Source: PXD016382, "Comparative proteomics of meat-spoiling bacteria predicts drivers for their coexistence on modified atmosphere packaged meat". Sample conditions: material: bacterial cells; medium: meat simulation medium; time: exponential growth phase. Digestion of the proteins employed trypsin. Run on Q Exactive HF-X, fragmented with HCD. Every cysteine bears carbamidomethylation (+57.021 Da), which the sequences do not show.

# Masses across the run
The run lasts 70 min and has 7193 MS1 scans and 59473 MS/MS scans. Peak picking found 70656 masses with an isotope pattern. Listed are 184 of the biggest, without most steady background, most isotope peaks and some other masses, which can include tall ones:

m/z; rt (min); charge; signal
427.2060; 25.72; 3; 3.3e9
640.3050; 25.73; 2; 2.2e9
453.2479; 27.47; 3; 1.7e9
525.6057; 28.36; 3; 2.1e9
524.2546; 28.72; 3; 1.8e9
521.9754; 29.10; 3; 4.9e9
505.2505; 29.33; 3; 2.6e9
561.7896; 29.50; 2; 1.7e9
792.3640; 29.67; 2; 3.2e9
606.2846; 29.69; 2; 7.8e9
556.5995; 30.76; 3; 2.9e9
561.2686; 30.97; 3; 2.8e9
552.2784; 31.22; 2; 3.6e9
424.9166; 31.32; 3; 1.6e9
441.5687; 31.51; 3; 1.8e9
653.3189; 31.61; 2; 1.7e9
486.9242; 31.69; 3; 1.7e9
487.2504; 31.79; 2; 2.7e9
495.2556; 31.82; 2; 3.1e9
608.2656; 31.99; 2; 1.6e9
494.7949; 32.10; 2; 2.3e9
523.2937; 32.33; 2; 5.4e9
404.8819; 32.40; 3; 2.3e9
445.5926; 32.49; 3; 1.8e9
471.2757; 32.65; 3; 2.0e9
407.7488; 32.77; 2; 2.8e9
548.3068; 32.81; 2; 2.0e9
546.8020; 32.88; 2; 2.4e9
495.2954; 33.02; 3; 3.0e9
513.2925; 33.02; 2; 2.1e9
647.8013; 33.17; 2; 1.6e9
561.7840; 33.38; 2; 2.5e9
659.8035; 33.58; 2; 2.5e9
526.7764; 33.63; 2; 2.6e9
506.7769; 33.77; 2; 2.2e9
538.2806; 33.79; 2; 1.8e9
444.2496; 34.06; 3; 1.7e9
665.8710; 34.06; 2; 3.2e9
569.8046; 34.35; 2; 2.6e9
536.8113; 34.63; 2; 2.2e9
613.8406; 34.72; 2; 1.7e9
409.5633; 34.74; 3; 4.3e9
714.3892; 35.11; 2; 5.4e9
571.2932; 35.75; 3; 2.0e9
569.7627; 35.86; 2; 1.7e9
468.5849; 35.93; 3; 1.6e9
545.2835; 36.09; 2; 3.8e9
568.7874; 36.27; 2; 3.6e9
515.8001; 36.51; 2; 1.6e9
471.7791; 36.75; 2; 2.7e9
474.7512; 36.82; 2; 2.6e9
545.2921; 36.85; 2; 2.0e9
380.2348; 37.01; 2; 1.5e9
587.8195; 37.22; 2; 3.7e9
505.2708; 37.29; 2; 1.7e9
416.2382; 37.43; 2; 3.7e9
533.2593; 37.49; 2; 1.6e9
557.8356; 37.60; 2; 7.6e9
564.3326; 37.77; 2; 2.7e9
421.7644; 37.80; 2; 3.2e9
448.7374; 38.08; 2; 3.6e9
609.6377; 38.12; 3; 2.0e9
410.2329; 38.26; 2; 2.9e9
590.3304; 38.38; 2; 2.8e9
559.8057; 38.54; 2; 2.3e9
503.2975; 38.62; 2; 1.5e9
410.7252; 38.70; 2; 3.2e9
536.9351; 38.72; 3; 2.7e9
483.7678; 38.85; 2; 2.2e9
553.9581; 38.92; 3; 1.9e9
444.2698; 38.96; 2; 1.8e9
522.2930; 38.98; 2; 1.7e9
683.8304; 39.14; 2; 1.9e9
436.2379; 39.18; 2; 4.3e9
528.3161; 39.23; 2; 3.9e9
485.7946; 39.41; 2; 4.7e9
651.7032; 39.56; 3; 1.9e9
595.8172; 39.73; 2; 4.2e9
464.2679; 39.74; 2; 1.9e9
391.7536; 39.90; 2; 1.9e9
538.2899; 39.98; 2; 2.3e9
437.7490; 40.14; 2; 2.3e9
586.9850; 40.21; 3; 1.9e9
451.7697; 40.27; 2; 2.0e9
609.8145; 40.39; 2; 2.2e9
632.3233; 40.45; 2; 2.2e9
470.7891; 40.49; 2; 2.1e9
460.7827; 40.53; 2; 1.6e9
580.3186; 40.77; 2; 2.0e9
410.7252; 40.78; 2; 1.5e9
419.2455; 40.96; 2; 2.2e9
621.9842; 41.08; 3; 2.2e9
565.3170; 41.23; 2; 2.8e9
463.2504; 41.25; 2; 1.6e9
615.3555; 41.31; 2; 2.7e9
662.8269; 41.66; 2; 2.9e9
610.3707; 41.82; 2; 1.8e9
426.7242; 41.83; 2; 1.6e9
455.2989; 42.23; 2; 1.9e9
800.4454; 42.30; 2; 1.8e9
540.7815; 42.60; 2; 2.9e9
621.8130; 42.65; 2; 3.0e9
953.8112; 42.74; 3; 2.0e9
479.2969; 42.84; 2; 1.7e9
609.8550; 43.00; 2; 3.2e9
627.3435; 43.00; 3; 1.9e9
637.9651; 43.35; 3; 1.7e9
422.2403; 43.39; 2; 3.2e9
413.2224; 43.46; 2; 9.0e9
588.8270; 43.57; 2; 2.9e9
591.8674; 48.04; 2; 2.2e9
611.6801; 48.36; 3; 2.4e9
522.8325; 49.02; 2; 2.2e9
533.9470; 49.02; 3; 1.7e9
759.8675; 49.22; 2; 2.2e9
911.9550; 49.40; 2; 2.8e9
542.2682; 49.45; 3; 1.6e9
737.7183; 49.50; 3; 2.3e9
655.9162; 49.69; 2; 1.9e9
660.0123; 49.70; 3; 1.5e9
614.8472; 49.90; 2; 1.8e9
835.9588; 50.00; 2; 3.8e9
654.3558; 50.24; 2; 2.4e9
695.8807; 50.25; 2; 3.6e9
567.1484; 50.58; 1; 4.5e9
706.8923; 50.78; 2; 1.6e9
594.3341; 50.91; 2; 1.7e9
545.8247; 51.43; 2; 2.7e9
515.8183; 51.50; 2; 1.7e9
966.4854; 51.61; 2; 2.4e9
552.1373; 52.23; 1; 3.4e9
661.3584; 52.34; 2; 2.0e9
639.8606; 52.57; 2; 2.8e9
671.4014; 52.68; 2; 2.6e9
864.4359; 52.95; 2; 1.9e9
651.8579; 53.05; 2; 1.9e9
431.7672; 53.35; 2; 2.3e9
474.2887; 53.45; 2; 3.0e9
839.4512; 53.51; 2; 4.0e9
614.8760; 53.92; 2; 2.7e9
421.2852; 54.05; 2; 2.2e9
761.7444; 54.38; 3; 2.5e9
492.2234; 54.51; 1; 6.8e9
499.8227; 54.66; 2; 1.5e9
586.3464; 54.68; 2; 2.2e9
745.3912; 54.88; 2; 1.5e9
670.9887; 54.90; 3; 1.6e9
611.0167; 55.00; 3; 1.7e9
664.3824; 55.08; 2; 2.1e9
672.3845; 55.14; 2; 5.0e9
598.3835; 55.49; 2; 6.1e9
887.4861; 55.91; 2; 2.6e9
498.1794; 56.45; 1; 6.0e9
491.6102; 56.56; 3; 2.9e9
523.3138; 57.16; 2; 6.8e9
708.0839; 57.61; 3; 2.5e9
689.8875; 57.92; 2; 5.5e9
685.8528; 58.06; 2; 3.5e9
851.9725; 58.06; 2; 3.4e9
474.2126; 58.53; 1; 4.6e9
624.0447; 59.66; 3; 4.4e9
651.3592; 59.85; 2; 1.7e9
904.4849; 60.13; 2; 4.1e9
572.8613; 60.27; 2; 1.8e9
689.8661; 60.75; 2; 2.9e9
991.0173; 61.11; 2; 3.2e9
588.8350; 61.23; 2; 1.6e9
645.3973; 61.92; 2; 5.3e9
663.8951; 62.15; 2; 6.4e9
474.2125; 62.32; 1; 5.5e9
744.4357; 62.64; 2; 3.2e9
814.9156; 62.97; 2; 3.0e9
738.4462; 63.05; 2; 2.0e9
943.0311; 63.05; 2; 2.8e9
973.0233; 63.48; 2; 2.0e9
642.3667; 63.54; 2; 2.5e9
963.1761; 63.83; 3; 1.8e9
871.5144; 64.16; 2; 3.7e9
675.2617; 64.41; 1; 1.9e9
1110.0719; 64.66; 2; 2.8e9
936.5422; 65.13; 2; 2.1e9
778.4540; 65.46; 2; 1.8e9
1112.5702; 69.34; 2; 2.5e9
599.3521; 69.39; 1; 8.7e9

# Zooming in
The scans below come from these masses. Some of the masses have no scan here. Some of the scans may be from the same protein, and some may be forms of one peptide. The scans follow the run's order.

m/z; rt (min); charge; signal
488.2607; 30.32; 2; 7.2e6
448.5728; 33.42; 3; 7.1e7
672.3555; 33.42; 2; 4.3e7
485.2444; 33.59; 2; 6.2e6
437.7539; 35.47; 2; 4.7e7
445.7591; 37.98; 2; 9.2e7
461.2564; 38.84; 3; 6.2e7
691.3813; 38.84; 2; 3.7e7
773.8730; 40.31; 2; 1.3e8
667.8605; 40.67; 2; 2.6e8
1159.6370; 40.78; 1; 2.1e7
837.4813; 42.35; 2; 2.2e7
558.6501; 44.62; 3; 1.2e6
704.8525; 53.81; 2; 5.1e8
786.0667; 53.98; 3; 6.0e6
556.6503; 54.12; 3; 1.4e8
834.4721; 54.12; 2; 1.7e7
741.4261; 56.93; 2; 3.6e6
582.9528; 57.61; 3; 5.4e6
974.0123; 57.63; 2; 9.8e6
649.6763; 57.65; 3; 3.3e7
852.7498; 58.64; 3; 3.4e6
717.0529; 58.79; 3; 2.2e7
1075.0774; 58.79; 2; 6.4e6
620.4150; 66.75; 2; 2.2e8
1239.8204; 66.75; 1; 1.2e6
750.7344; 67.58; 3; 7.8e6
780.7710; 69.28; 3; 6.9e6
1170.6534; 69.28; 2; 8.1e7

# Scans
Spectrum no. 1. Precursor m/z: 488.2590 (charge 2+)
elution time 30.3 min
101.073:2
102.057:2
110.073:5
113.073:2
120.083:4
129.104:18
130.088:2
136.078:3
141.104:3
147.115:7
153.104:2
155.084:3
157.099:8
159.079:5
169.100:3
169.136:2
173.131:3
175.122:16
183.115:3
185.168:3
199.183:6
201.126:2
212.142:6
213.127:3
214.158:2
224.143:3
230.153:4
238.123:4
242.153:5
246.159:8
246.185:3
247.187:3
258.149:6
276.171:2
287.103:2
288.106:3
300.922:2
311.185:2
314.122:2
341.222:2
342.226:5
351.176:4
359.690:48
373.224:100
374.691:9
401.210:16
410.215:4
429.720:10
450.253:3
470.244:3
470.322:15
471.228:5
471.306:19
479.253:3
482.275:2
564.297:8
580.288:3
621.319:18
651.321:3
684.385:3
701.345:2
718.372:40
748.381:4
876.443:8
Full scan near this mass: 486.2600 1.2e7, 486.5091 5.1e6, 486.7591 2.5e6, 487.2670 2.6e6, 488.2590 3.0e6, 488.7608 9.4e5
Ions assigned: 175.122 [y1 +R]; 450.253 [y3 +FQ]; 564.297 [y4 +N]; 621.319 [y5 +G]; 718.372 [y6 +P]; 359.690 [y6++]; 410.215 [y7++ +T]; 876.443 [y8 +G]; 157.099 [b2 +VG]; 258.149 [b3 +T]; 701.345 [y6-NH3]; 351.176 [y6-NH3++]; 401.210 [y7-H2O++]; 429.720 [y8-H2O++]; 129.104 [a2]; 230.153 [a3]; 479.253 [precursor-H2O++]; 155.084 [int PG]; 159.079 [int GT]; 101.073 [immonium Q]; 120.083 [immonium F]
Suggested sequence: VGTPGNFQR (confident, 99%)

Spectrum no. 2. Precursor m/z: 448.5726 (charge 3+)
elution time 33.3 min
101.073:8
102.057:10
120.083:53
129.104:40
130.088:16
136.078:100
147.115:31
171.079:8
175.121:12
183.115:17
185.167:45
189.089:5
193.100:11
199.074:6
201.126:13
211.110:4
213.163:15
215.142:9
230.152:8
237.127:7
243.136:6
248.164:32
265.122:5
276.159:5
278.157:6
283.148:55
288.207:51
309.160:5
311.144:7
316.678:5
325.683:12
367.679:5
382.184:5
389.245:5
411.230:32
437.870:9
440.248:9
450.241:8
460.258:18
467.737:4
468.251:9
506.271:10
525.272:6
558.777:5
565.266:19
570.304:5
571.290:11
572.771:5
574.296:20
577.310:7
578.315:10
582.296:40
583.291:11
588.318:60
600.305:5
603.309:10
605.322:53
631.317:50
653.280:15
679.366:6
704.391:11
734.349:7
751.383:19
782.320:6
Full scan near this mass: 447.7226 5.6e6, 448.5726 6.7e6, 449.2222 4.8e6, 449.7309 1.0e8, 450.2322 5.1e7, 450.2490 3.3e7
Ions assigned: 147.115 [y1 +K]; 248.164 [y2 +T]; 411.230 [y3 +Y]; 574.296 [y4 +Y]; 631.317 [y5 +G]; 600.305 [b5]; 129.104 [y1-H2O]; 130.088 [y1-NH3]; 230.152 [y2-H2O]; 211.110 [b2-H2O]; 468.251 [b4-H2O]; 582.296 [b5-H2O]; 102.057 [a1]; 201.126 [a2]; 136.078 [immonium Y]
Suggested sequence: EVKENLGYYTK (confident, 99%)

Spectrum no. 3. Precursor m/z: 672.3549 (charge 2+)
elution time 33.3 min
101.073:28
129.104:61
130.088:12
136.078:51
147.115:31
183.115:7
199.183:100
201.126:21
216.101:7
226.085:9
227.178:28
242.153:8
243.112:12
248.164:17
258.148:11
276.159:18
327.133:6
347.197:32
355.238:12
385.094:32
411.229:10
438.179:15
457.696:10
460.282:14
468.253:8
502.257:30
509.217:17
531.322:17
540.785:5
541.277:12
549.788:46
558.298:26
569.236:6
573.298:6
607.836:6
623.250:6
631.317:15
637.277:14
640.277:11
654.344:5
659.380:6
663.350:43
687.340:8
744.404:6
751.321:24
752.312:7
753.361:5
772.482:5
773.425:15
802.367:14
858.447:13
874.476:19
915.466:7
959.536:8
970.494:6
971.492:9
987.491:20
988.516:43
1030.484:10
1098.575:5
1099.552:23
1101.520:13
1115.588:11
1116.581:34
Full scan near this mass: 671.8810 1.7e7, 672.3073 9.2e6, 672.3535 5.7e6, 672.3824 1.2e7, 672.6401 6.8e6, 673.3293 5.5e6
Same neutral mass as scan 2, in a different charge state and at about the same time. Recurring here: scan 2's y1, y2, y3 and y5.
Ions assigned: 147.115 [y1 +K]; 248.164 [y2 +T]; 411.229 [y3 +Y]; 631.317 [y5 +GY]; 744.404 [y6 +L]; 858.447 [y7 +N]; 987.491 [y8 +E]; 1115.588 [y9 +K]; 558.298 [y9++]; 607.836 [y10++ +V]; 129.104 [y1-H2O]; 130.088 [y1-NH3]; 549.788 [y9-NH3++]; 468.253 [b4-H2O]; 915.466 [b8-H2O]; 201.126 [a2]; 663.350 [precursor-H2O++]; 136.078 [immonium Y]
Suggested sequence: EVKENLGYYTK (confident, 99%)
Probable second peptide in the scan: LIQNTNQALAEK [z=2] - 227.178 [b2]; 276.159 [y2]; 347.197 [y3]; 355.238 [b3]; 460.282 [y4]; 531.322 [y5]; 659.380 [y6]; 773.425 [y7]; 874.476 [y8]; 988.516 [y9]; 1116.581 [y10]

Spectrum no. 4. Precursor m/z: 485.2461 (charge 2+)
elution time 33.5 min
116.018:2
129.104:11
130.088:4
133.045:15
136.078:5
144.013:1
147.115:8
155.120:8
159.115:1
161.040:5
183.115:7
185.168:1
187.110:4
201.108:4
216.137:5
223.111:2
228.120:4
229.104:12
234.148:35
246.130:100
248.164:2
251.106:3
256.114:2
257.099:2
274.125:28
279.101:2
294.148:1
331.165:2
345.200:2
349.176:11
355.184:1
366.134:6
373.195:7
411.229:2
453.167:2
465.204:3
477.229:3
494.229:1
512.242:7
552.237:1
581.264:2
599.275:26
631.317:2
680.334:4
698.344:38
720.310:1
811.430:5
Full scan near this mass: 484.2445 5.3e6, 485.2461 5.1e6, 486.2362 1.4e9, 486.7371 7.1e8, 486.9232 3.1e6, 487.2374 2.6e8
Ions assigned: 147.115 [y1 +K]; 248.164 [y2 +T]; 411.229 [y3 +Y]; 631.317 [y5 +GY]; 130.088 [y1-NH3]; 136.078 [immonium Y]
Suggested sequence: [-18.0106]-ENLGYYTK (possible, 40%)

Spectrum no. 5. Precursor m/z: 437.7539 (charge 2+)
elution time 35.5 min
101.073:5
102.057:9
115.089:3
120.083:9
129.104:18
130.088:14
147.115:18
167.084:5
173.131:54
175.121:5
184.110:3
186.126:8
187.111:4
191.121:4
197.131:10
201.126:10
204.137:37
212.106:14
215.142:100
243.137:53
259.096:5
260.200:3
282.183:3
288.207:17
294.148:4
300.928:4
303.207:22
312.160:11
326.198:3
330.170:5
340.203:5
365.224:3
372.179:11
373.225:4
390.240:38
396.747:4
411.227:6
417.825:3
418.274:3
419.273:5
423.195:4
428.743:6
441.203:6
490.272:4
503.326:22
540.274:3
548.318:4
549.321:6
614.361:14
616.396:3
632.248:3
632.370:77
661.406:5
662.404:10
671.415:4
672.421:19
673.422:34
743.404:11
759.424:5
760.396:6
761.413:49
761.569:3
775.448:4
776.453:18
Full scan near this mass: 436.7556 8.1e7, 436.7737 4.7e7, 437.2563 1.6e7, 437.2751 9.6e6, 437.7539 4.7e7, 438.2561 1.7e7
Ions assigned: 147.115 [y1 +K]; 204.137 [y2 +G]; 303.207 [y3 +V]; 390.240 [y4 +S]; 503.326 [y5 +I]; 632.370 [y6 +E]; 761.413 [y7 +E]; 243.137 [b2 +LE]; 372.179 [b3 +E]; 129.104 [y1-H2O]; 130.088 [y1-NH3]; 186.126 [y2-H2O]; 187.111 [y2-NH3]; 614.361 [y6-H2O]; 743.404 [y7-H2O]; 215.142 [a2]; 173.131 [int IS-CO]; 201.126 [int IS]; 259.096 [int EE]; 312.160 [int EIS-H2O]; 330.170 [int EIS]; 102.057 [immonium E]
Suggested sequence: LEEISVGK (confident, 99%)

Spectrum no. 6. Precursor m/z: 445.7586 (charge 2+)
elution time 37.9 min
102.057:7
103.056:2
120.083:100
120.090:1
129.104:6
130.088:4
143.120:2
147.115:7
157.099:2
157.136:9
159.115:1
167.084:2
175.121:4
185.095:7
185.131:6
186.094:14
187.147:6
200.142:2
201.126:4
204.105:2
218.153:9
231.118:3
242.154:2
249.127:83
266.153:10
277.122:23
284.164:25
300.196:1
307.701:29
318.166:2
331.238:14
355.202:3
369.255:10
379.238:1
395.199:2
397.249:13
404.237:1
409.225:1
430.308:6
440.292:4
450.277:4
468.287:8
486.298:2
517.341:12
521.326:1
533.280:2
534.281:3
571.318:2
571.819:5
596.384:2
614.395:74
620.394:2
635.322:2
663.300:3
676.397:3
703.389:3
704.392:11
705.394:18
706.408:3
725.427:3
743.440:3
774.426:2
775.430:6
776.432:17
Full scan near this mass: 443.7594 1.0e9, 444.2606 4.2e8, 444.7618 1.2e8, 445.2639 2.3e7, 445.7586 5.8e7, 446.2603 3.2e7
Ions assigned: 147.115 [y1 +K]; 218.153 [y2 +A]; 331.238 [y3 +I]; 430.308 [y4 +V]; 517.341 [y5 +S]; 614.395 [y6 +P]; 307.701 [y6++]; 743.440 [y7 +E]; 277.122 [b2 +FE]; 129.104 [y1-H2O]; 130.088 [y1-NH3]; 200.142 [y2-H2O]; 201.126 [y2-NH3]; 596.384 [y6-H2O]; 725.427 [y7-H2O]; 249.127 [a2]; 157.099 [int PS-CO]; 157.136 [int IA-CO]; 167.084 [int PS-H2O]; 185.095 [int PS]; 185.131 [int IA]; 266.153 [int PSV-H2O]; 284.164 [int PSV]; 300.196 [int SVI]; 397.249 [int PSVI]; 468.287 [int PSVIA]; 102.057 [immonium E]; 120.083 [immonium F]
Suggested sequence: FEPSVIAK (confident, 99%)

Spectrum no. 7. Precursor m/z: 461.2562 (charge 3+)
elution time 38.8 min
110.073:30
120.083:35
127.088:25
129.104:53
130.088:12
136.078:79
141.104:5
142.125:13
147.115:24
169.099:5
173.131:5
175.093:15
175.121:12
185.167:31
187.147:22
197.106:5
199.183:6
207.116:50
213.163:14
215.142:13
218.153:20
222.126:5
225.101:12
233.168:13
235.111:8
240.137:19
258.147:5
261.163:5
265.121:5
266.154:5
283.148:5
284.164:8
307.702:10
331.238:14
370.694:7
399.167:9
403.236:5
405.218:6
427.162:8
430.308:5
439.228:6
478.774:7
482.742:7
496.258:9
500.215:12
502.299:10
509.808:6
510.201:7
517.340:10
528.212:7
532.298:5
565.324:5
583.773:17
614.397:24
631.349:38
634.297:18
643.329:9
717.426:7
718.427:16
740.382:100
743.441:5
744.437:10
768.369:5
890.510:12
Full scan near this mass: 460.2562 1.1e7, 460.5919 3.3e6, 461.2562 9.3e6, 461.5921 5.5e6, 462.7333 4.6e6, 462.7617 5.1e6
Compared with scan 6, this peptide measures about 491.24 Da heavier. Shared peaks include scan 6's y1, y2, y3, y4, y5, y6, y6++ and y7. Shifted by that mass: scan 6's b2 to 768.369 (b6 here).
Ions assigned: 147.115 [y1 +K]; 218.153 [y2 +A]; 331.238 [y3 +I]; 430.308 [y4 +V]; 517.340 [y5 +S]; 614.397 [y6 +P]; 307.702 [y6++]; 743.441 [y7 +E]; 890.510 [y8 +F]; 509.808 [y9++ +K]; 235.111 [b2 +AY]; 768.369 [b6]; 129.104 [y1-H2O]; 130.088 [y1-NH3]; 565.324 [y10-H2O++]; 207.116 [a2]; 266.154 [int PSV-H2O]; 284.164 [int PSV]; 405.218 [int EKF]; 120.083 [immonium F]; 136.078 [immonium Y]
Suggested sequence: AYEKFEPSVIAK (confident, 99%)

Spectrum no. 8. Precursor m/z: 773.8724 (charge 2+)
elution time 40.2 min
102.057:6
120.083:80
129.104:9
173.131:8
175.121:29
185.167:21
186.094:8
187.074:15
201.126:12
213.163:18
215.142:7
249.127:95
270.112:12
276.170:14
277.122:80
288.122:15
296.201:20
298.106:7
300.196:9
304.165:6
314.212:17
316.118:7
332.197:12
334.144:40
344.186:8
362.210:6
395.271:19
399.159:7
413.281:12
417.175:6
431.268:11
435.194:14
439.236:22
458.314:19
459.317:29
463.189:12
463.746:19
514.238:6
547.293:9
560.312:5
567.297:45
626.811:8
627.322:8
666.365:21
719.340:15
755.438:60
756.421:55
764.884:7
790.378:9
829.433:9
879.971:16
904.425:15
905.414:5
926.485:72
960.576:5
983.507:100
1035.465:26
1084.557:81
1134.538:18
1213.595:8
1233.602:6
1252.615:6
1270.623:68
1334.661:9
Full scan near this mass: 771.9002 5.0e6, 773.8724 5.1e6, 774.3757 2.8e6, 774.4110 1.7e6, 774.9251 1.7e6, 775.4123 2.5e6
Ions assigned: 175.121 [y1 +R]; 276.170 [y2 +T]; 439.236 [y3 +Y]; 567.297 [y4 +Q]; 666.365 [y5 +V]; 829.433 [y6 +Y]; 926.485 [y7 +P]; 463.746 [y7++]; 983.507 [y8 +G]; 1084.557 [y9 +T]; 1213.595 [y10 +E]; 1270.623 [y11 +G]; 277.122 [b2 +FE]; 334.144 [b3 +G]; 463.189 [b4 +E]; 1252.615 [y11-H2O]; 626.811 [y11-H2O++]; 249.127 [a2]; 435.194 [a4]; 187.074 [int EG]; 270.112 [int GET-H2O]; 288.122 [int GET]; 298.106 [int EGE-H2O]; 316.118 [int EGE]; 102.057 [immonium E]; 120.083 [immonium F]
Suggested sequence: FEGETGPYVQYTR (confident, 99%)
Probable second peptide in the scan: VITVVMNAGDGQTNK [z=2] - 213.163 [b2]; 314.212 [b3]; 362.210 [y3]; 413.281 [b4]; 547.293 [y5]; 719.340 [y7]; 790.378 [y8]; 904.425 [y9]; 1035.465 [y10]; 1134.538 [y11]; 1233.602 [y12]; 1334.661 [y13]

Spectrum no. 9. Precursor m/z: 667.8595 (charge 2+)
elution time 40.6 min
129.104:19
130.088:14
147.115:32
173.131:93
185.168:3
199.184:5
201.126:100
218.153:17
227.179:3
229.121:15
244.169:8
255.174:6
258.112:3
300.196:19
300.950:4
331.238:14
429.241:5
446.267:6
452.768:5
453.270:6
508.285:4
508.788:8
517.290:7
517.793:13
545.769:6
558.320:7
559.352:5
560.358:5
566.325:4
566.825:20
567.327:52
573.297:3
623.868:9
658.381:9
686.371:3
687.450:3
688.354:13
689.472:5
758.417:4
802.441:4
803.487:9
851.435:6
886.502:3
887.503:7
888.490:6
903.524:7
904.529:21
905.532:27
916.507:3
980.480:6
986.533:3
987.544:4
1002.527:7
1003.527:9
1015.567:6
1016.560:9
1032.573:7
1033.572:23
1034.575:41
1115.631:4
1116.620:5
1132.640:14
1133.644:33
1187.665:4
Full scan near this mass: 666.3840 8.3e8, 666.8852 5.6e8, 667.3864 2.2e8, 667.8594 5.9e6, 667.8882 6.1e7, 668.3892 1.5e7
Ions assigned: 688.354 [y6]; 851.435 [y7 +Y]; 980.480 [y8 +E]; 227.179 [b2 +LL]; 573.297 [y5-H2O]; 545.769 [y9-H2O++]; 199.184 [a2]
Suggested sequence: LLQEYPDTISR (probable, 90%)

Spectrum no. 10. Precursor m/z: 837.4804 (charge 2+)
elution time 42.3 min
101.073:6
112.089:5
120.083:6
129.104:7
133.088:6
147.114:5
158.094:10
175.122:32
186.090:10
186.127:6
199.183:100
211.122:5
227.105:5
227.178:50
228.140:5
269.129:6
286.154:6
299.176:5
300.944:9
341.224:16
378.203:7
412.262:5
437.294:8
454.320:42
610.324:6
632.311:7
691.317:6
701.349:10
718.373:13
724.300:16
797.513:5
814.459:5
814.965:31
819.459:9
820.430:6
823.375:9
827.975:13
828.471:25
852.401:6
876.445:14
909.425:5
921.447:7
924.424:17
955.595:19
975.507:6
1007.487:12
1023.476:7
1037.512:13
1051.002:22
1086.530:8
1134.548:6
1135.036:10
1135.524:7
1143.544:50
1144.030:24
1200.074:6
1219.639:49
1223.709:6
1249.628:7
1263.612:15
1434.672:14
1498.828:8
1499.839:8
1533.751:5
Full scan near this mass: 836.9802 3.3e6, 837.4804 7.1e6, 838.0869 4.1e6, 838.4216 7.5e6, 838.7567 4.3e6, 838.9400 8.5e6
Ions assigned: 175.122 [y1 +R]; 718.373 [y6]; 876.445 [y8 +GT]; 975.507 [y9 +V]; 1219.639 [y11 +PF]; 610.324 [y11++]; 227.178 [b2 +II]; 454.320 [b4 +AR]; 797.513 [b7 +PFV]; 955.595 [b9 +GT]; 1223.709 [b12 +PGN]; 1498.828 [b14 +FQ]; 158.094 [y1-NH3]; 286.154 [y2-NH3]; 701.349 [y6-NH3]; 437.294 [b4-NH3]; 199.183 [a2]; 827.975 [precursor-H2O++]; 828.471 [precursor-NH3++]; 269.129 [int PGN]; 101.073 [immonium Q]; 112.089 [immonium R-NH3]; 120.083 [immonium F]; 1499.839 [b14 isotope]
Suggested sequence: IIARPFVGTPGNFQR at M+1 (confident, 99%)

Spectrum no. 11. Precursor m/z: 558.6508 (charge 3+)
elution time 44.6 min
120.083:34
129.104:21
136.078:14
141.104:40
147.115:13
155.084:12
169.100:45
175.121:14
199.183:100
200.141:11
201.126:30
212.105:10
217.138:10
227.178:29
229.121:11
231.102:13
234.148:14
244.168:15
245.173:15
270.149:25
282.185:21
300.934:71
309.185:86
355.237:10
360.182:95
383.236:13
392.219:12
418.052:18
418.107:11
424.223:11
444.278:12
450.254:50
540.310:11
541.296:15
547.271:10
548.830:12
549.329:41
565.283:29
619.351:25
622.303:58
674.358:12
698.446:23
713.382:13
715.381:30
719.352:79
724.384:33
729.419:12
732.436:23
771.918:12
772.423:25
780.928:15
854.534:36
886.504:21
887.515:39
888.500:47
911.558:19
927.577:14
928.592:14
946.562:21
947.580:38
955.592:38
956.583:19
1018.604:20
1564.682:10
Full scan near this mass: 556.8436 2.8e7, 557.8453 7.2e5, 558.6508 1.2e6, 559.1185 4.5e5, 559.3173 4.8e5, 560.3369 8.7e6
Ions assigned: 175.121 [y1 +R]; 450.254 [y3 +FQ]; 565.283 [y4 +N[+0.9840]]; 622.303 [y5 +G]; 719.352 [y6 +P]; 360.182 [y6++]; 724.384 [y13++]; 780.928 [y14++ +I]; 227.178 [b2 +II]; 698.446 [b6]; 854.534 [b8 +VG]; 955.592 [b9 +T]; 547.271 [y4-H2O]; 715.381 [y13-H2O++]; 771.918 [y14-H2O++]; 772.423 [y14-NH3++]; 199.183 [a2]; 120.083 [immonium F]
Suggested sequence: IIARPFVGTPGN[+0.9840]FQR (confident, 98%)

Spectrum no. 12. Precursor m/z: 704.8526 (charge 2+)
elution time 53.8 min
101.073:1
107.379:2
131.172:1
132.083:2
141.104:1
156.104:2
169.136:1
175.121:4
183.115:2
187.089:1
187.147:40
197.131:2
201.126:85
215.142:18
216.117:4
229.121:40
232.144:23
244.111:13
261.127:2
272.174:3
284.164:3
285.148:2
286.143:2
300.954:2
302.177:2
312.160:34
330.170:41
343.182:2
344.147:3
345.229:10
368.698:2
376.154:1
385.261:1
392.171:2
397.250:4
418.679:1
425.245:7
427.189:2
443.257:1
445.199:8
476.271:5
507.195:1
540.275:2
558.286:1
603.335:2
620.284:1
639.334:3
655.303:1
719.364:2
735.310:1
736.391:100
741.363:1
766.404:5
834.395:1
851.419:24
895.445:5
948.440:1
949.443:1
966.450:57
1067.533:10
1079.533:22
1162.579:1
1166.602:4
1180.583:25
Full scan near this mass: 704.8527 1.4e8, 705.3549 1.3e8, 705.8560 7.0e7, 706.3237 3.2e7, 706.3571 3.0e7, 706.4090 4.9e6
Ions assigned: 175.121 [y1 +R]; 232.144 [y2 +G]; 345.229 [y3 +I]; 476.271 [y4 +M]; 639.334 [y5 +Y]; 736.391 [y6 +P]; 368.698 [y6++]; 851.419 [y7 +D]; 966.450 [y8 +D]; 1079.533 [y9 +L]; 1180.583 [y10 +T]; 229.121 [b2 +DI]; 330.170 [b3 +T]; 443.257 [b4 +L]; 558.286 [b5 +D]; 719.364 [y6-NH3]; 834.395 [y7-NH3]; 948.440 [y8-H2O]; 1162.579 [y10-H2O]; 312.160 [b3-H2O]; 425.245 [b4-H2O]; 540.275 [b5-H2O]; 655.303 [b6-H2O]; 201.126 [a2]; 302.177 [a3]; 187.147 [int IT-CO]; 197.131 [int IT-H2O]; 215.142 [int IT]; 261.127 [int PY]; 344.147 [int LDD]; 376.154 [int DPY]; 392.171 [int PYM]; 445.199 [int TLDD]; 507.195 [int DPYM]; 949.443 [y8-H2O isotope]
Suggested sequence: DITLDDPYMIGR (confident, 99%)
Probable second peptide in the scan: GWVTAEYSMLPR [z=2] - 244.111 [b2]; 272.174 [y2]; 343.182 [b3]; 385.261 [y3]; 603.335 [y5]; 766.404 [y6]; 895.445 [y7]; 1067.533 [y9]; 1166.602 [y10]

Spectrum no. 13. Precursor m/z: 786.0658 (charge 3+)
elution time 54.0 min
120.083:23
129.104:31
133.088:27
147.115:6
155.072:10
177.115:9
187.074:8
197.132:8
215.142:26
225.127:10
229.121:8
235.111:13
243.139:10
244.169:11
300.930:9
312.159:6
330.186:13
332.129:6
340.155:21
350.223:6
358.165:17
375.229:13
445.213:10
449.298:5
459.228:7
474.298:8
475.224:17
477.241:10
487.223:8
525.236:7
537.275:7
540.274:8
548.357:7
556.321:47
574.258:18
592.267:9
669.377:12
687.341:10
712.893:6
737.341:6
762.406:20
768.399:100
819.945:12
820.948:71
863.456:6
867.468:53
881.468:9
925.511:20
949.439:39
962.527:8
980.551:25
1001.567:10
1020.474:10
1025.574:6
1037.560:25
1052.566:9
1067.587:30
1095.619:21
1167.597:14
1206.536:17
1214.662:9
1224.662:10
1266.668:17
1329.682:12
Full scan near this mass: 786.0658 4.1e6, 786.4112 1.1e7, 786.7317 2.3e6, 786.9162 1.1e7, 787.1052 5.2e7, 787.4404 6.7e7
Ions assigned: 147.115 [y1 +K]; 537.275 [y5]; 949.439 [y9]; 475.224 [y9++]; 1020.474 [y10 +A]; 1206.536 [y12 +GE]; 350.223 [b3 +VHL]; 449.298 [b4 +V]; 548.357 [b5 +V]; 881.468 [b8 +MDS]; 1037.560 [b10 +VG]; 129.104 [y1-H2O]; 863.456 [b8-H2O]; 962.527 [b9-H2O]; 120.083 [immonium F]
Suggested sequence: VHLVVMDSVGIGEAPDAEAFGDK (probable, 90%)
Probable second peptide in the scan: EIDFSIVPDPNTPK [z=2] - 243.139 [b2]; 244.169 [y2]; 358.165 [b3]; 556.321 [y5]; 592.267 [b5]; 768.399 [y7]; 867.468 [y8]; 980.551 [y9]; 1067.587 [y10]; 1214.662 [y11]; 1329.682 [y12]

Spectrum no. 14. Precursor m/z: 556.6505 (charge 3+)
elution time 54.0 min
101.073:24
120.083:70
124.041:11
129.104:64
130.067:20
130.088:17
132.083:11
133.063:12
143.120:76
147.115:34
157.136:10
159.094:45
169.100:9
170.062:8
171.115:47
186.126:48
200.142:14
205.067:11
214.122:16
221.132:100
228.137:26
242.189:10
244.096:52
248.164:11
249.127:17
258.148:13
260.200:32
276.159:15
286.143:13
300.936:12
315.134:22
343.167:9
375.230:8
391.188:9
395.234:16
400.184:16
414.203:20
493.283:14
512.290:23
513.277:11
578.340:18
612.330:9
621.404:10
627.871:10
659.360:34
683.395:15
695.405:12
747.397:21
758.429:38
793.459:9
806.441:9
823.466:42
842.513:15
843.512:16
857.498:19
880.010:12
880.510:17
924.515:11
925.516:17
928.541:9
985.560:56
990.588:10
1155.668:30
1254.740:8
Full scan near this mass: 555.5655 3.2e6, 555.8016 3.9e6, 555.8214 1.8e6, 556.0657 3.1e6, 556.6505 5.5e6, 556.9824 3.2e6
Ions assigned: 147.115 [y1 +K]; 260.200 [y2 +L]; 375.230 [y3 +D]; 512.290 [y4 +H]; 659.360 [y5 +F]; 758.429 [y6 +V]; 857.498 [y7 +V]; 928.541 [y8 +A]; 985.560 [y9 +G]; 493.283 [y9++]; 1155.668 [y11 +GI]; 578.340 [y11++]; 1254.740 [y12 +V]; 627.871 [y12++]; 171.115 [b2 +VA]; 286.143 [b3 +D]; 414.203 [b4 +Q]; 513.277 [b5 +V]; 129.104 [y1-H2O]; 130.088 [y1-NH3]; 242.189 [y2-H2O]; 143.120 [a2]; 258.148 [a3]; 200.142 [int QV-CO]; 228.137 [int QV]; 244.096 [int DQ]; 315.134 [int ADQ]; 343.167 [int DQV]; 101.073 [immonium Q]; 120.083 [immonium F]
Suggested sequence: VADQVGIGAVVFHDLK (confident, 99%)

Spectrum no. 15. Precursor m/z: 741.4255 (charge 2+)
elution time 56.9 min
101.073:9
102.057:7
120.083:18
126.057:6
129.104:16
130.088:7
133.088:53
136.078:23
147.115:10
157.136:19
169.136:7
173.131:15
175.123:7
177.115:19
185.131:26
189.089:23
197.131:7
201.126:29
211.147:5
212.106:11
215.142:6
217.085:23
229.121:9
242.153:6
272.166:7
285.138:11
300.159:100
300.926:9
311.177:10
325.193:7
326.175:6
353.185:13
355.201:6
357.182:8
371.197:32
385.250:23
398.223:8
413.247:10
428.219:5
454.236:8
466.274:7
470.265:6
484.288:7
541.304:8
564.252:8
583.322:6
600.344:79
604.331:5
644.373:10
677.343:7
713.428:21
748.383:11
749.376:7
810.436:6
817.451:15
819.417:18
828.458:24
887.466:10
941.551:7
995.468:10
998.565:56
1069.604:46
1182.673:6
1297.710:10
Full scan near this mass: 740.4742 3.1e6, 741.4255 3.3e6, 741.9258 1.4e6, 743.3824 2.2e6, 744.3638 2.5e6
Ions assigned: 147.115 [y1 +K]; 600.344 [y5]; 713.428 [y6 +I]; 828.458 [y7 +D]; 941.551 [y8 +L]; 998.565 [y9 +G]; 1069.604 [y10 +A]; 1297.710 [y12 +DI]; 185.131 [b2 +IA]; 300.159 [b3 +D]; 413.247 [b4 +I]; 484.288 [b5 +A]; 541.304 [b6 +G]; 129.104 [y1-H2O]; 130.088 [y1-NH3]; 583.322 [y5-NH3]; 466.274 [b5-H2O]; 157.136 [a2]; 272.166 [a3]; 385.250 [a4]; 201.126 [int DI-CO]; 211.147 [int IP]; 212.106 [int PN]; 229.121 [int DI]; 242.153 [int IAG]; 325.193 [int IPN]; 326.175 [int DIP]; 357.182 [int NLE]; 371.197 [int ADIA]; 454.236 [int PNLE]; 102.057 [immonium E]
Suggested sequence: IADIAGLDIPNLEK (confident, 99%)

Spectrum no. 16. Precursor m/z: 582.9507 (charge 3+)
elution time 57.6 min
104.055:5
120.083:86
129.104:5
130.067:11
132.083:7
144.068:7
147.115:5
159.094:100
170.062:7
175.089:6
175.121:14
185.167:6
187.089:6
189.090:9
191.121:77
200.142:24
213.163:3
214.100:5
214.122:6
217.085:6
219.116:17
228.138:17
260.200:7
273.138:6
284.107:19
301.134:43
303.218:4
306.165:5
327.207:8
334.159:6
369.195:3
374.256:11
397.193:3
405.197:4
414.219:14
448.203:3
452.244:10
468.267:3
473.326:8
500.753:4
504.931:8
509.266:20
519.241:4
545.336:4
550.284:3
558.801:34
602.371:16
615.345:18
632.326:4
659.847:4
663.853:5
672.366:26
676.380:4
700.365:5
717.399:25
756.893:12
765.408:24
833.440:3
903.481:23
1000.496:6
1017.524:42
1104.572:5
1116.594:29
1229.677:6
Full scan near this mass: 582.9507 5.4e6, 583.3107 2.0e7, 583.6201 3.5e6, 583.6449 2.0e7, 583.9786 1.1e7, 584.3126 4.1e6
Ions assigned: 147.115 [y1 +K]; 260.200 [y2 +I]; 545.336 [y5 +GLD]; 676.380 [y6 +M]; 700.365 [y12++]; 217.085 [b2 +DT]; 129.104 [y1-H2O]; 189.090 [a2]; 104.055 [immonium M]; 159.094 [immonium W]
Suggested sequence: DTMTGHWEIMGLDIK (confident, 99%)
Probable second peptide in the scan: AFWNIVNWDEVAKR [z=3] - 175.121 [y1]; 219.116 [b2]; 303.218 [y2]; 374.256 [y3]; 405.197 [b3]; 473.326 [y4]; 519.241 [b4]; 602.371 [y5]; 632.326 [b5]; 717.399 [y6]; 903.481 [y7]; 1017.524 [y8]; 1116.594 [y9]; 1229.677 [y10]

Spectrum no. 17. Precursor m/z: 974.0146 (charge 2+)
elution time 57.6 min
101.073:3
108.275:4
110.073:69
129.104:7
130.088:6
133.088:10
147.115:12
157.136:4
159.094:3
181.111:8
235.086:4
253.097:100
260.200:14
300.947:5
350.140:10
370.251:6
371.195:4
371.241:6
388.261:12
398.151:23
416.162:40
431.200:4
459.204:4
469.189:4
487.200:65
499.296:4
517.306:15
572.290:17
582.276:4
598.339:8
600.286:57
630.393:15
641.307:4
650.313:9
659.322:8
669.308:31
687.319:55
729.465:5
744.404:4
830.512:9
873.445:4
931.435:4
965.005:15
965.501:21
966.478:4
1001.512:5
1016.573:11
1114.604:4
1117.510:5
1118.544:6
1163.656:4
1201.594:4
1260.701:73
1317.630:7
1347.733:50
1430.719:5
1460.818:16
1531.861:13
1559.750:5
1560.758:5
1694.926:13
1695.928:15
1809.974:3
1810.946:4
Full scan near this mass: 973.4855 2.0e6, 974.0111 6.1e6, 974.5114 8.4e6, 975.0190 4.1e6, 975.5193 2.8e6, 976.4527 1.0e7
Ions assigned: 147.115 [y1 +K]; 260.200 [y2 +L]; 388.261 [y3 +Q]; 517.306 [y4 +E]; 630.393 [y5 +L]; 729.465 [y6 +V]; 830.512 [y7 +T]; 1016.573 [y9 +GE]; 1163.656 [y10 +F]; 1260.701 [y11 +P]; 1347.733 [y12 +S]; 1460.818 [y13 +L]; 1531.861 [y14 +A]; 1694.926 [y15 +Y]; 253.097 [b2 +HD]; 416.162 [b3 +Y]; 487.200 [b4 +A]; 600.286 [b5 +L]; 687.319 [b6 +S]; 931.435 [b8 +PF]; 1117.510 [b10 +GE]; 1317.630 [b12 +TV]; 659.322 [b12++]; 1430.719 [b13 +L]; 1559.750 [b14 +E]; 129.104 [y1-H2O]; 130.088 [y1-NH3]; 370.251 [y3-H2O]; 499.296 [y4-H2O]; 235.086 [b2-H2O]; 398.151 [b3-H2O]; 469.189 [b4-H2O]; 582.276 [b5-H2O]; 669.308 [b6-H2O]; 650.313 [b12-H2O++]; 459.204 [a4]; 572.290 [a5]; 965.005 [precursor-H2O++]; 965.501 [precursor-NH3++]; 350.140 [int DYA]; 371.195 [int LEQ]; 431.200 [int PFGE]; 101.073 [immonium Q]; 110.073 [immonium H]; 1560.758 [b14 isotope]; 1695.928 [y15 isotope]
Suggested sequence: HDYALSPFGETVLEQLK (confident, 99%)

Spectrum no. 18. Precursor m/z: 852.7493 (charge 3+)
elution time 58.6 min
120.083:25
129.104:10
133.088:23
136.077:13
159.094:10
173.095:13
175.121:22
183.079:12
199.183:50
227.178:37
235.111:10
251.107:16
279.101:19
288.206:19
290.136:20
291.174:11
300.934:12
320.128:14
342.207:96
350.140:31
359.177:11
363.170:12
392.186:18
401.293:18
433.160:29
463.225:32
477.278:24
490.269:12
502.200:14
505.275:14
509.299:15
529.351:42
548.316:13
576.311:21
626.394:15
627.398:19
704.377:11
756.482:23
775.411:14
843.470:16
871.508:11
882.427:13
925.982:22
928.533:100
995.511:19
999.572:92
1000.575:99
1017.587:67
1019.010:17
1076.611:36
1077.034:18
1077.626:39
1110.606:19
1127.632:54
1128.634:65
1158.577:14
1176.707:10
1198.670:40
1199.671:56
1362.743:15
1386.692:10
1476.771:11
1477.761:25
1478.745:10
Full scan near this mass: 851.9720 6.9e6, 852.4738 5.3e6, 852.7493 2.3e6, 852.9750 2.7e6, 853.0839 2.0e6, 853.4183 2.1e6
Ions assigned: 490.269 [y5]; 1017.587 [y10]; 509.299 [y10++]; 925.982 [y17++]; 1019.010 [y18++ +W]; 129.104 [y1-H2O]; 999.572 [y10-H2O]; 1000.575 [y10-NH3]; 183.079 [b2-H2O]; 502.200 [b5-H2O]; 173.095 [a2]; 120.083 [immonium F]; 159.094 [immonium W]
Suggested sequence: EAGFDWAEDMHHIPFGLITQGGK (possible, 60%)
Probable second peptide in the scan: LLDYAQAGDNIGALLR [z=2] - 175.121 [y1]; 227.178 [b2]; 288.206 [y2]; 342.207 [b3]; 401.293 [y3]; 505.275 [b4]; 529.351 [y5]; 576.311 [b5]; 756.482 [y7]; 775.411 [b7]; 871.508 [y8]; 928.533 [y9]; 1127.632 [y11]; 1198.670 [y12]; 1476.771 [y14]

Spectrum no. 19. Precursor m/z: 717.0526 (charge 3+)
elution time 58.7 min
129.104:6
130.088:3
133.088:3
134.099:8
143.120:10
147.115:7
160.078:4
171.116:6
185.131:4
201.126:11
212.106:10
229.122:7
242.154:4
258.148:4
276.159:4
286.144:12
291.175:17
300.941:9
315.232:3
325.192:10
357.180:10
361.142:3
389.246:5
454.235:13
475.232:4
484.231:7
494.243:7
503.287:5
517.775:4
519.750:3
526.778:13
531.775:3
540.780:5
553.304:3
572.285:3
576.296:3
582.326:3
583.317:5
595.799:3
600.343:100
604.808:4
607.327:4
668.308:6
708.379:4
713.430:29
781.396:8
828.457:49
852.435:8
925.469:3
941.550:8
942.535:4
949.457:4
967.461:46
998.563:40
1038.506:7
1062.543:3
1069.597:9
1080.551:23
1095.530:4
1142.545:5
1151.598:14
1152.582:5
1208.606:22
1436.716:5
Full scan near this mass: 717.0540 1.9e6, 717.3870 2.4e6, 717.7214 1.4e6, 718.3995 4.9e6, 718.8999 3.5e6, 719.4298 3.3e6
Relative to scan 15, the neutral mass is about 667.30 Da heavier. Shared peaks include scan 15's y1, y5, y6, y7, y8, y9 and y10. Shifted by that mass: that scan's b2 to 852.435 (b9 here), b3 to 967.461 (b10 here), b4 to 1080.551 (b11 here), b5 to 1151.598 (b12 here), b6 to 1208.606 (b13 here).
Ions assigned: 147.115 [y1 +K]; 276.159 [y2 +E]; 389.246 [y3 +L]; 503.287 [y4 +N]; 600.343 [y5 +P]; 713.430 [y6 +I]; 828.457 [y7 +D]; 941.550 [y8 +L]; 998.563 [y9 +G]; 1069.597 [y10 +A]; 361.142 [b4]; 668.308 [b7 +LGH]; 781.396 [b8 +I]; 852.435 [b9 +A]; 967.461 [b10 +D]; 484.231 [b10++]; 1080.551 [b11 +I]; 540.780 [b11++]; 1151.598 [b12 +A]; 576.296 [b12++]; 1208.606 [b13 +G]; 604.808 [b13++]; 1436.716 [b15 +LD]; 129.104 [y1-H2O]; 130.088 [y1-NH3]; 258.148 [y2-H2O]; 582.326 [y5-H2O]; 583.317 [y5-NH3]; 949.457 [b10-H2O]; 475.232 [b10-H2O++]; 1062.543 [b11-H2O]; 531.775 [b11-H2O++]; 595.799 [b13-H2O++]; 143.120 [int LG-CO]; 171.116 [int LG]; 185.131 [int IA]; 201.126 [int DI-CO]; 212.106 [int PN]; 229.122 [int DI]; 242.154 [int IAG]; 286.144 [int GLD]; 325.192 [int IPN]; 357.180 [int NLE]; 454.235 [int PNLE]
Suggested sequence: GSDTLGHIADIAGLDIPNLEK (confident, 99%)

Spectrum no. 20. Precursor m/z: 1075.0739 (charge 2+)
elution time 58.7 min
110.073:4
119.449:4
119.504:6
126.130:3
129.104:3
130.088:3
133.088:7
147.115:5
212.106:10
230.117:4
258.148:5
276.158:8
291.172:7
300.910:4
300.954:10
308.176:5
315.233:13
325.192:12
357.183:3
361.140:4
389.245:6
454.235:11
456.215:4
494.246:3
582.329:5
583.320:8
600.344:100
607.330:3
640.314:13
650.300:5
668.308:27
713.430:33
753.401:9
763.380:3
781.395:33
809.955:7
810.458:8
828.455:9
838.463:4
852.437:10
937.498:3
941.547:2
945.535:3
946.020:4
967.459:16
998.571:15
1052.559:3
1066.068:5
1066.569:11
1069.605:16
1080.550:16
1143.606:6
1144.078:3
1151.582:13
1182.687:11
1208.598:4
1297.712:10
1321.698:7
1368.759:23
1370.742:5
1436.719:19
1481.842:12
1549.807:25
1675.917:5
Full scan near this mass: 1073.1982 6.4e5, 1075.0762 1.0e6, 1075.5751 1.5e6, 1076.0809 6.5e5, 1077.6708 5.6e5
The same neutral mass as scan 19, in a different charge state and at about the same time. Shared peaks include that scan's y2, y3, y5, y6, y7, y8, y9 and y10.
Ions assigned: 147.115 [y1 +K]; 276.158 [y2 +E]; 389.245 [y3 +L]; 600.344 [y5 +PN]; 713.430 [y6 +I]; 828.455 [y7 +D]; 941.547 [y8 +L]; 998.571 [y9 +G]; 1069.605 [y10 +A]; 1182.687 [y11 +I]; 1297.712 [y12 +D]; 1368.759 [y13 +A]; 1481.842 [y14 +I]; 809.955 [y15++ +H]; 1675.917 [y16 +G]; 838.463 [y16++]; 945.535 [y18++ +TL]; 361.140 [b4]; 668.308 [b7 +LGH]; 781.395 [b8 +I]; 852.437 [b9 +A]; 967.459 [b10 +D]; 1080.550 [b11 +I]; 1151.582 [b12 +A]; 1208.598 [b13 +G]; 1321.698 [b14 +L]; 1436.719 [b15 +D]; 1549.807 [b16 +I]; 937.498 [b19++ +PNL]; 129.104 [y1-H2O]; 130.088 [y1-NH3]; 258.148 [y2-H2O]; 582.329 [y5-H2O]; 583.320 [y5-NH3]; 456.215 [b5-H2O]; 650.300 [b7-H2O]; 763.380 [b8-H2O]; 640.314 [a7]; 753.401 [a8]; 1052.559 [a11]; 1066.068 [precursor-H2O++]; 1066.569 [precursor-NH3++]; 212.106 [int PN]; 308.176 [int LGH]; 325.192 [int IPN]; 357.183 [int NLE]; 454.235 [int PNLE]; 110.073 [immonium H]; 810.458 [y15++ isotope]
Suggested sequence: GSDTLGHIADIAGLDIPNLEK (confident, 99%)

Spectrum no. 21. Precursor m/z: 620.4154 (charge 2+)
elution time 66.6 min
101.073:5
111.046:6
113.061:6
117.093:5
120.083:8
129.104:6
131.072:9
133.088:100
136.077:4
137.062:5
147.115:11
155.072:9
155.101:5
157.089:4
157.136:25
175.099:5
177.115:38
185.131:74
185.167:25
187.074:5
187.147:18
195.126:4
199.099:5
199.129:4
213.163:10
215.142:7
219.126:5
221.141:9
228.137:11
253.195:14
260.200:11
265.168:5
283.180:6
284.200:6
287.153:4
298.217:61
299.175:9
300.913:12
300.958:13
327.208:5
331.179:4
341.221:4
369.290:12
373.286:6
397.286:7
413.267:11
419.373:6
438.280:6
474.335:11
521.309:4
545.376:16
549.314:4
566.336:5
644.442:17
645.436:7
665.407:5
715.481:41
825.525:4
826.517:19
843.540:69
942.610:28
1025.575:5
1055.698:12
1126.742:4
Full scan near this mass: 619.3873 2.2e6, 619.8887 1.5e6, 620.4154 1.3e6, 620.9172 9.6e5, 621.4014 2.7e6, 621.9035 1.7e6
Ions assigned: 147.115 [y1 +K]; 260.200 [y2 +L]; 373.286 [y3 +I]; 474.335 [y4 +T]; 545.376 [y5 +A]; 644.442 [y6 +V]; 715.481 [y7 +A]; 843.540 [y8 +Q]; 942.610 [y9 +V]; 1055.698 [y10 +L]; 1126.742 [y11 +A]; 185.131 [b2 +LA]; 298.217 [b3 +L]; 397.286 [b4 +V]; 129.104 [y1-H2O]; 825.525 [y8-H2O]; 826.517 [y8-NH3]; 413.267 [y8-H2O++]; 157.136 [a2]; 369.290 [a4]; 185.167 [int LV-CO]; 187.147 [int TI-CO]; 213.163 [int LV]; 215.142 [int TI]; 228.137 [int VQ]; 284.200 [int ALV]; 299.175 [int VQA]; 341.221 [int LVQ]; 101.073 [immonium Q]
Suggested sequence: LALVQAVATILK (confident, 99%)

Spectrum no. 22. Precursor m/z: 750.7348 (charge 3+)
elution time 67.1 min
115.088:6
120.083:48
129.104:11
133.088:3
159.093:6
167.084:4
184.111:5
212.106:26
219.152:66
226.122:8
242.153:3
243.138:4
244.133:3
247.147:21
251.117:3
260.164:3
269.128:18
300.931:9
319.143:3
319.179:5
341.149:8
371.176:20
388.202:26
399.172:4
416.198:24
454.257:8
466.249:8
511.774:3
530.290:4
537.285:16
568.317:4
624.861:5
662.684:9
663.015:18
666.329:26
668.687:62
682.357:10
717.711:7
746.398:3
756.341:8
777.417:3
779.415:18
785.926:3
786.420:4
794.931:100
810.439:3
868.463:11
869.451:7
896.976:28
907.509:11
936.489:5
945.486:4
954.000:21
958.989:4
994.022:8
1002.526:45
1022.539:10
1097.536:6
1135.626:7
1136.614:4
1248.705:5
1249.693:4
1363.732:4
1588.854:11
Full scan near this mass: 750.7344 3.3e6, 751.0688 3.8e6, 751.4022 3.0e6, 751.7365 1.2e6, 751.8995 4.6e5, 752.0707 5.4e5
Ions assigned: 319.179 [y3 +SGR]; 466.249 [y4 +F]; 537.285 [y5 +A]; 666.329 [y6 +E]; 779.415 [y7 +I]; 907.509 [y8 +K]; 454.257 [y8++]; 1022.539 [y9 +D]; 511.774 [y9++]; 1135.626 [y10 +L]; 568.317 [y10++]; 1248.705 [y11 +L]; 624.861 [y11++]; 1363.732 [y12 +D]; 746.398 [y13++ +Q]; 1588.854 [y14 +P]; 794.931 [y14++]; 868.463 [y15++ +F]; 896.976 [y16++ +G]; 954.000 [y17++ +N]; 1002.526 [y18++ +P]; 668.687 [y18+++]; 717.711 [y19+++ +F]; 247.147 [b2 +VF]; 785.926 [y14-H2O++]; 786.420 [y14-NH3++]; 945.486 [y17-NH3++]; 219.152 [a2]; 184.111 [int PN-CO]; 212.106 [int PN]; 226.122 [int PQ]; 243.138 [int IE]; 244.133 [int DK]; 269.128 [int PNG]; 319.143 [int NGF]; 341.149 [int PQD]; 416.198 [int FPNG]; 120.083 [immonium F]
Suggested sequence: VFPNGFPQDLLDKIEAFSGR (confident, 99%)

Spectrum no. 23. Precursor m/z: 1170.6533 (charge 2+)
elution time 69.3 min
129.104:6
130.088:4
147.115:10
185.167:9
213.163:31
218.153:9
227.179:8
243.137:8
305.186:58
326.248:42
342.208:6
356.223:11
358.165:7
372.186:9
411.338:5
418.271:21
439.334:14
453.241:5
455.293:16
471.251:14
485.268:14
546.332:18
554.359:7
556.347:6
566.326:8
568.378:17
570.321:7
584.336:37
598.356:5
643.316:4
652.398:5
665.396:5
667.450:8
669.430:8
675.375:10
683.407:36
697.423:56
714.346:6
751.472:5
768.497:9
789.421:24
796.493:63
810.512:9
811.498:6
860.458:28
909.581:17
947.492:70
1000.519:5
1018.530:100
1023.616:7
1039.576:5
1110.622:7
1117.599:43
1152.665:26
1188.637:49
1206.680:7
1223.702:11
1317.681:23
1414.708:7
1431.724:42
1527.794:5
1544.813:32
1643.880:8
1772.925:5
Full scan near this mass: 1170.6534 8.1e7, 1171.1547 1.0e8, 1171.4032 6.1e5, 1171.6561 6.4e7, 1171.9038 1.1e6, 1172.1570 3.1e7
Ions assigned: 147.115 [y1 +K]; 218.153 [y2 +A]; 305.186 [y3 +S]; 418.271 [y4 +I]; 546.332 [y5 +Q]; 675.375 [y6 +E]; 789.421 [y7 +N]; 860.458 [y8 +A]; 947.492 [y9 +S]; 1018.530 [y10 +A]; 1117.599 [y11 +V]; 1188.637 [y12 +A]; 1317.681 [y13 +E]; 1431.724 [y14 +N]; 1544.813 [y15 +L]; 1643.880 [y16 +V]; 1772.925 [y17 +E]; 213.163 [b2 +IV]; 326.248 [b3 +L]; 439.334 [b4 +L]; 568.378 [b5 +E]; 697.423 [b6 +E]; 796.493 [b7 +V]; 909.581 [b8 +L]; 1023.616 [b9 +N]; 1152.665 [b10 +E]; 1223.702 [b11 +A]; 129.104 [y1-H2O]; 130.088 [y1-NH3]; 1000.519 [y10-H2O]; 1414.708 [y14-NH3]; 1527.794 [y15-NH3]; 1206.680 [b11-NH3]; 185.167 [a2]; 411.338 [a4]; 669.430 [a6]; 768.497 [a7]; 227.179 [int LL]; 243.137 [int LE]; 342.208 [int EVL]; 356.223 [int LLE]; 358.165 [int EEV]; 455.293 [int VLLE]; 471.251 [int LEEV]; 485.268 [int LLEE]
Suggested sequence: IVLLEEVLNEAVASANEQISAK (confident, 99%)

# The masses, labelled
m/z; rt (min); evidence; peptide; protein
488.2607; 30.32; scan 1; VGTPGNFQR; deoB
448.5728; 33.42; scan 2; EVKENLGYYTK; deoB
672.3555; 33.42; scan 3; EVKENLGYYTK; deoB
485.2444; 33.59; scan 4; [-18.0106]-ENLGYYTK (only a guess); deoB, if the peptide is right
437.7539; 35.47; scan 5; LEEISVGK; deoB
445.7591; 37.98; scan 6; FEPSVIAK; argS
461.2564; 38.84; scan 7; AYEKFEPSVIAK; argS
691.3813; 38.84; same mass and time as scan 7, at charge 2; AYEKFEPSVIAK; argS
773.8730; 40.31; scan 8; FEGETGPYVQYTR; argS
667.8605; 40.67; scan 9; LLQEYPDTISR; argS
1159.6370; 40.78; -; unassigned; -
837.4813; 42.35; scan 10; IIARPFVGTPGNFQR at M+1; deoB
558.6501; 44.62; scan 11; IIARPFVGTPGN[+0.9840]FQR; deoB
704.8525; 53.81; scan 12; DITLDDPYMIGR; deoB
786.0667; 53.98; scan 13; VHLVVMDSVGIGEAPDAEAFGDK; deoB
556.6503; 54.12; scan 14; VADQVGIGAVVFHDLK; argS
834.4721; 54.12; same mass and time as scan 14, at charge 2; VADQVGIGAVVFHDLK; argS
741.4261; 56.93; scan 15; IADIAGLDIPNLEK; deoB
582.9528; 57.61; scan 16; DTMTGHWEIMGLDIK; deoB
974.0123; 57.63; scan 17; HDYALSPFGETVLEQLK; deoB
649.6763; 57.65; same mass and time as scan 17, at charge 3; HDYALSPFGETVLEQLK; deoB
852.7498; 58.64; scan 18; EAGFDWAEDMHHIPFGLITQGGK (uncertain); argS, if the peptide is right
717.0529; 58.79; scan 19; GSDTLGHIADIAGLDIPNLEK; deoB
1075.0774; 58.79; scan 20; GSDTLGHIADIAGLDIPNLEK; deoB
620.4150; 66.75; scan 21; LALVQAVATILK; argS
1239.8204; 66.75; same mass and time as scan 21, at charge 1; LALVQAVATILK; argS
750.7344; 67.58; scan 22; VFPNGFPQDLLDKIEAFSGR; deoB
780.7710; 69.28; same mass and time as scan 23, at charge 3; IVLLEEVLNEAVASANEQISAK; argS
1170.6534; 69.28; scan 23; IVLLEEVLNEAVASANEQISAK; argS

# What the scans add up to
- Scans 1, 2, 3, 5, 10, 11, 12, 13, 15, 16, 17, 19, 20 and 22: 11 peptides of Phosphopentomutase (deoB, A0A4R9CID2). These scans cover residues 5-48, 62-95, 100-119, 179-205 and 210-226 of its 388 residues. Scan 4 may belong here too.
- Scans 6, 7, 8, 9, 14, 21 and 23: 7 peptides of Arginine--tRNA ligase (argS, A0AAW8RDA5). These scans cover residues 379-400, 410-425, 442-454, 487-509 and 538-549 of its 563 residues. Scan 18 may belong here too.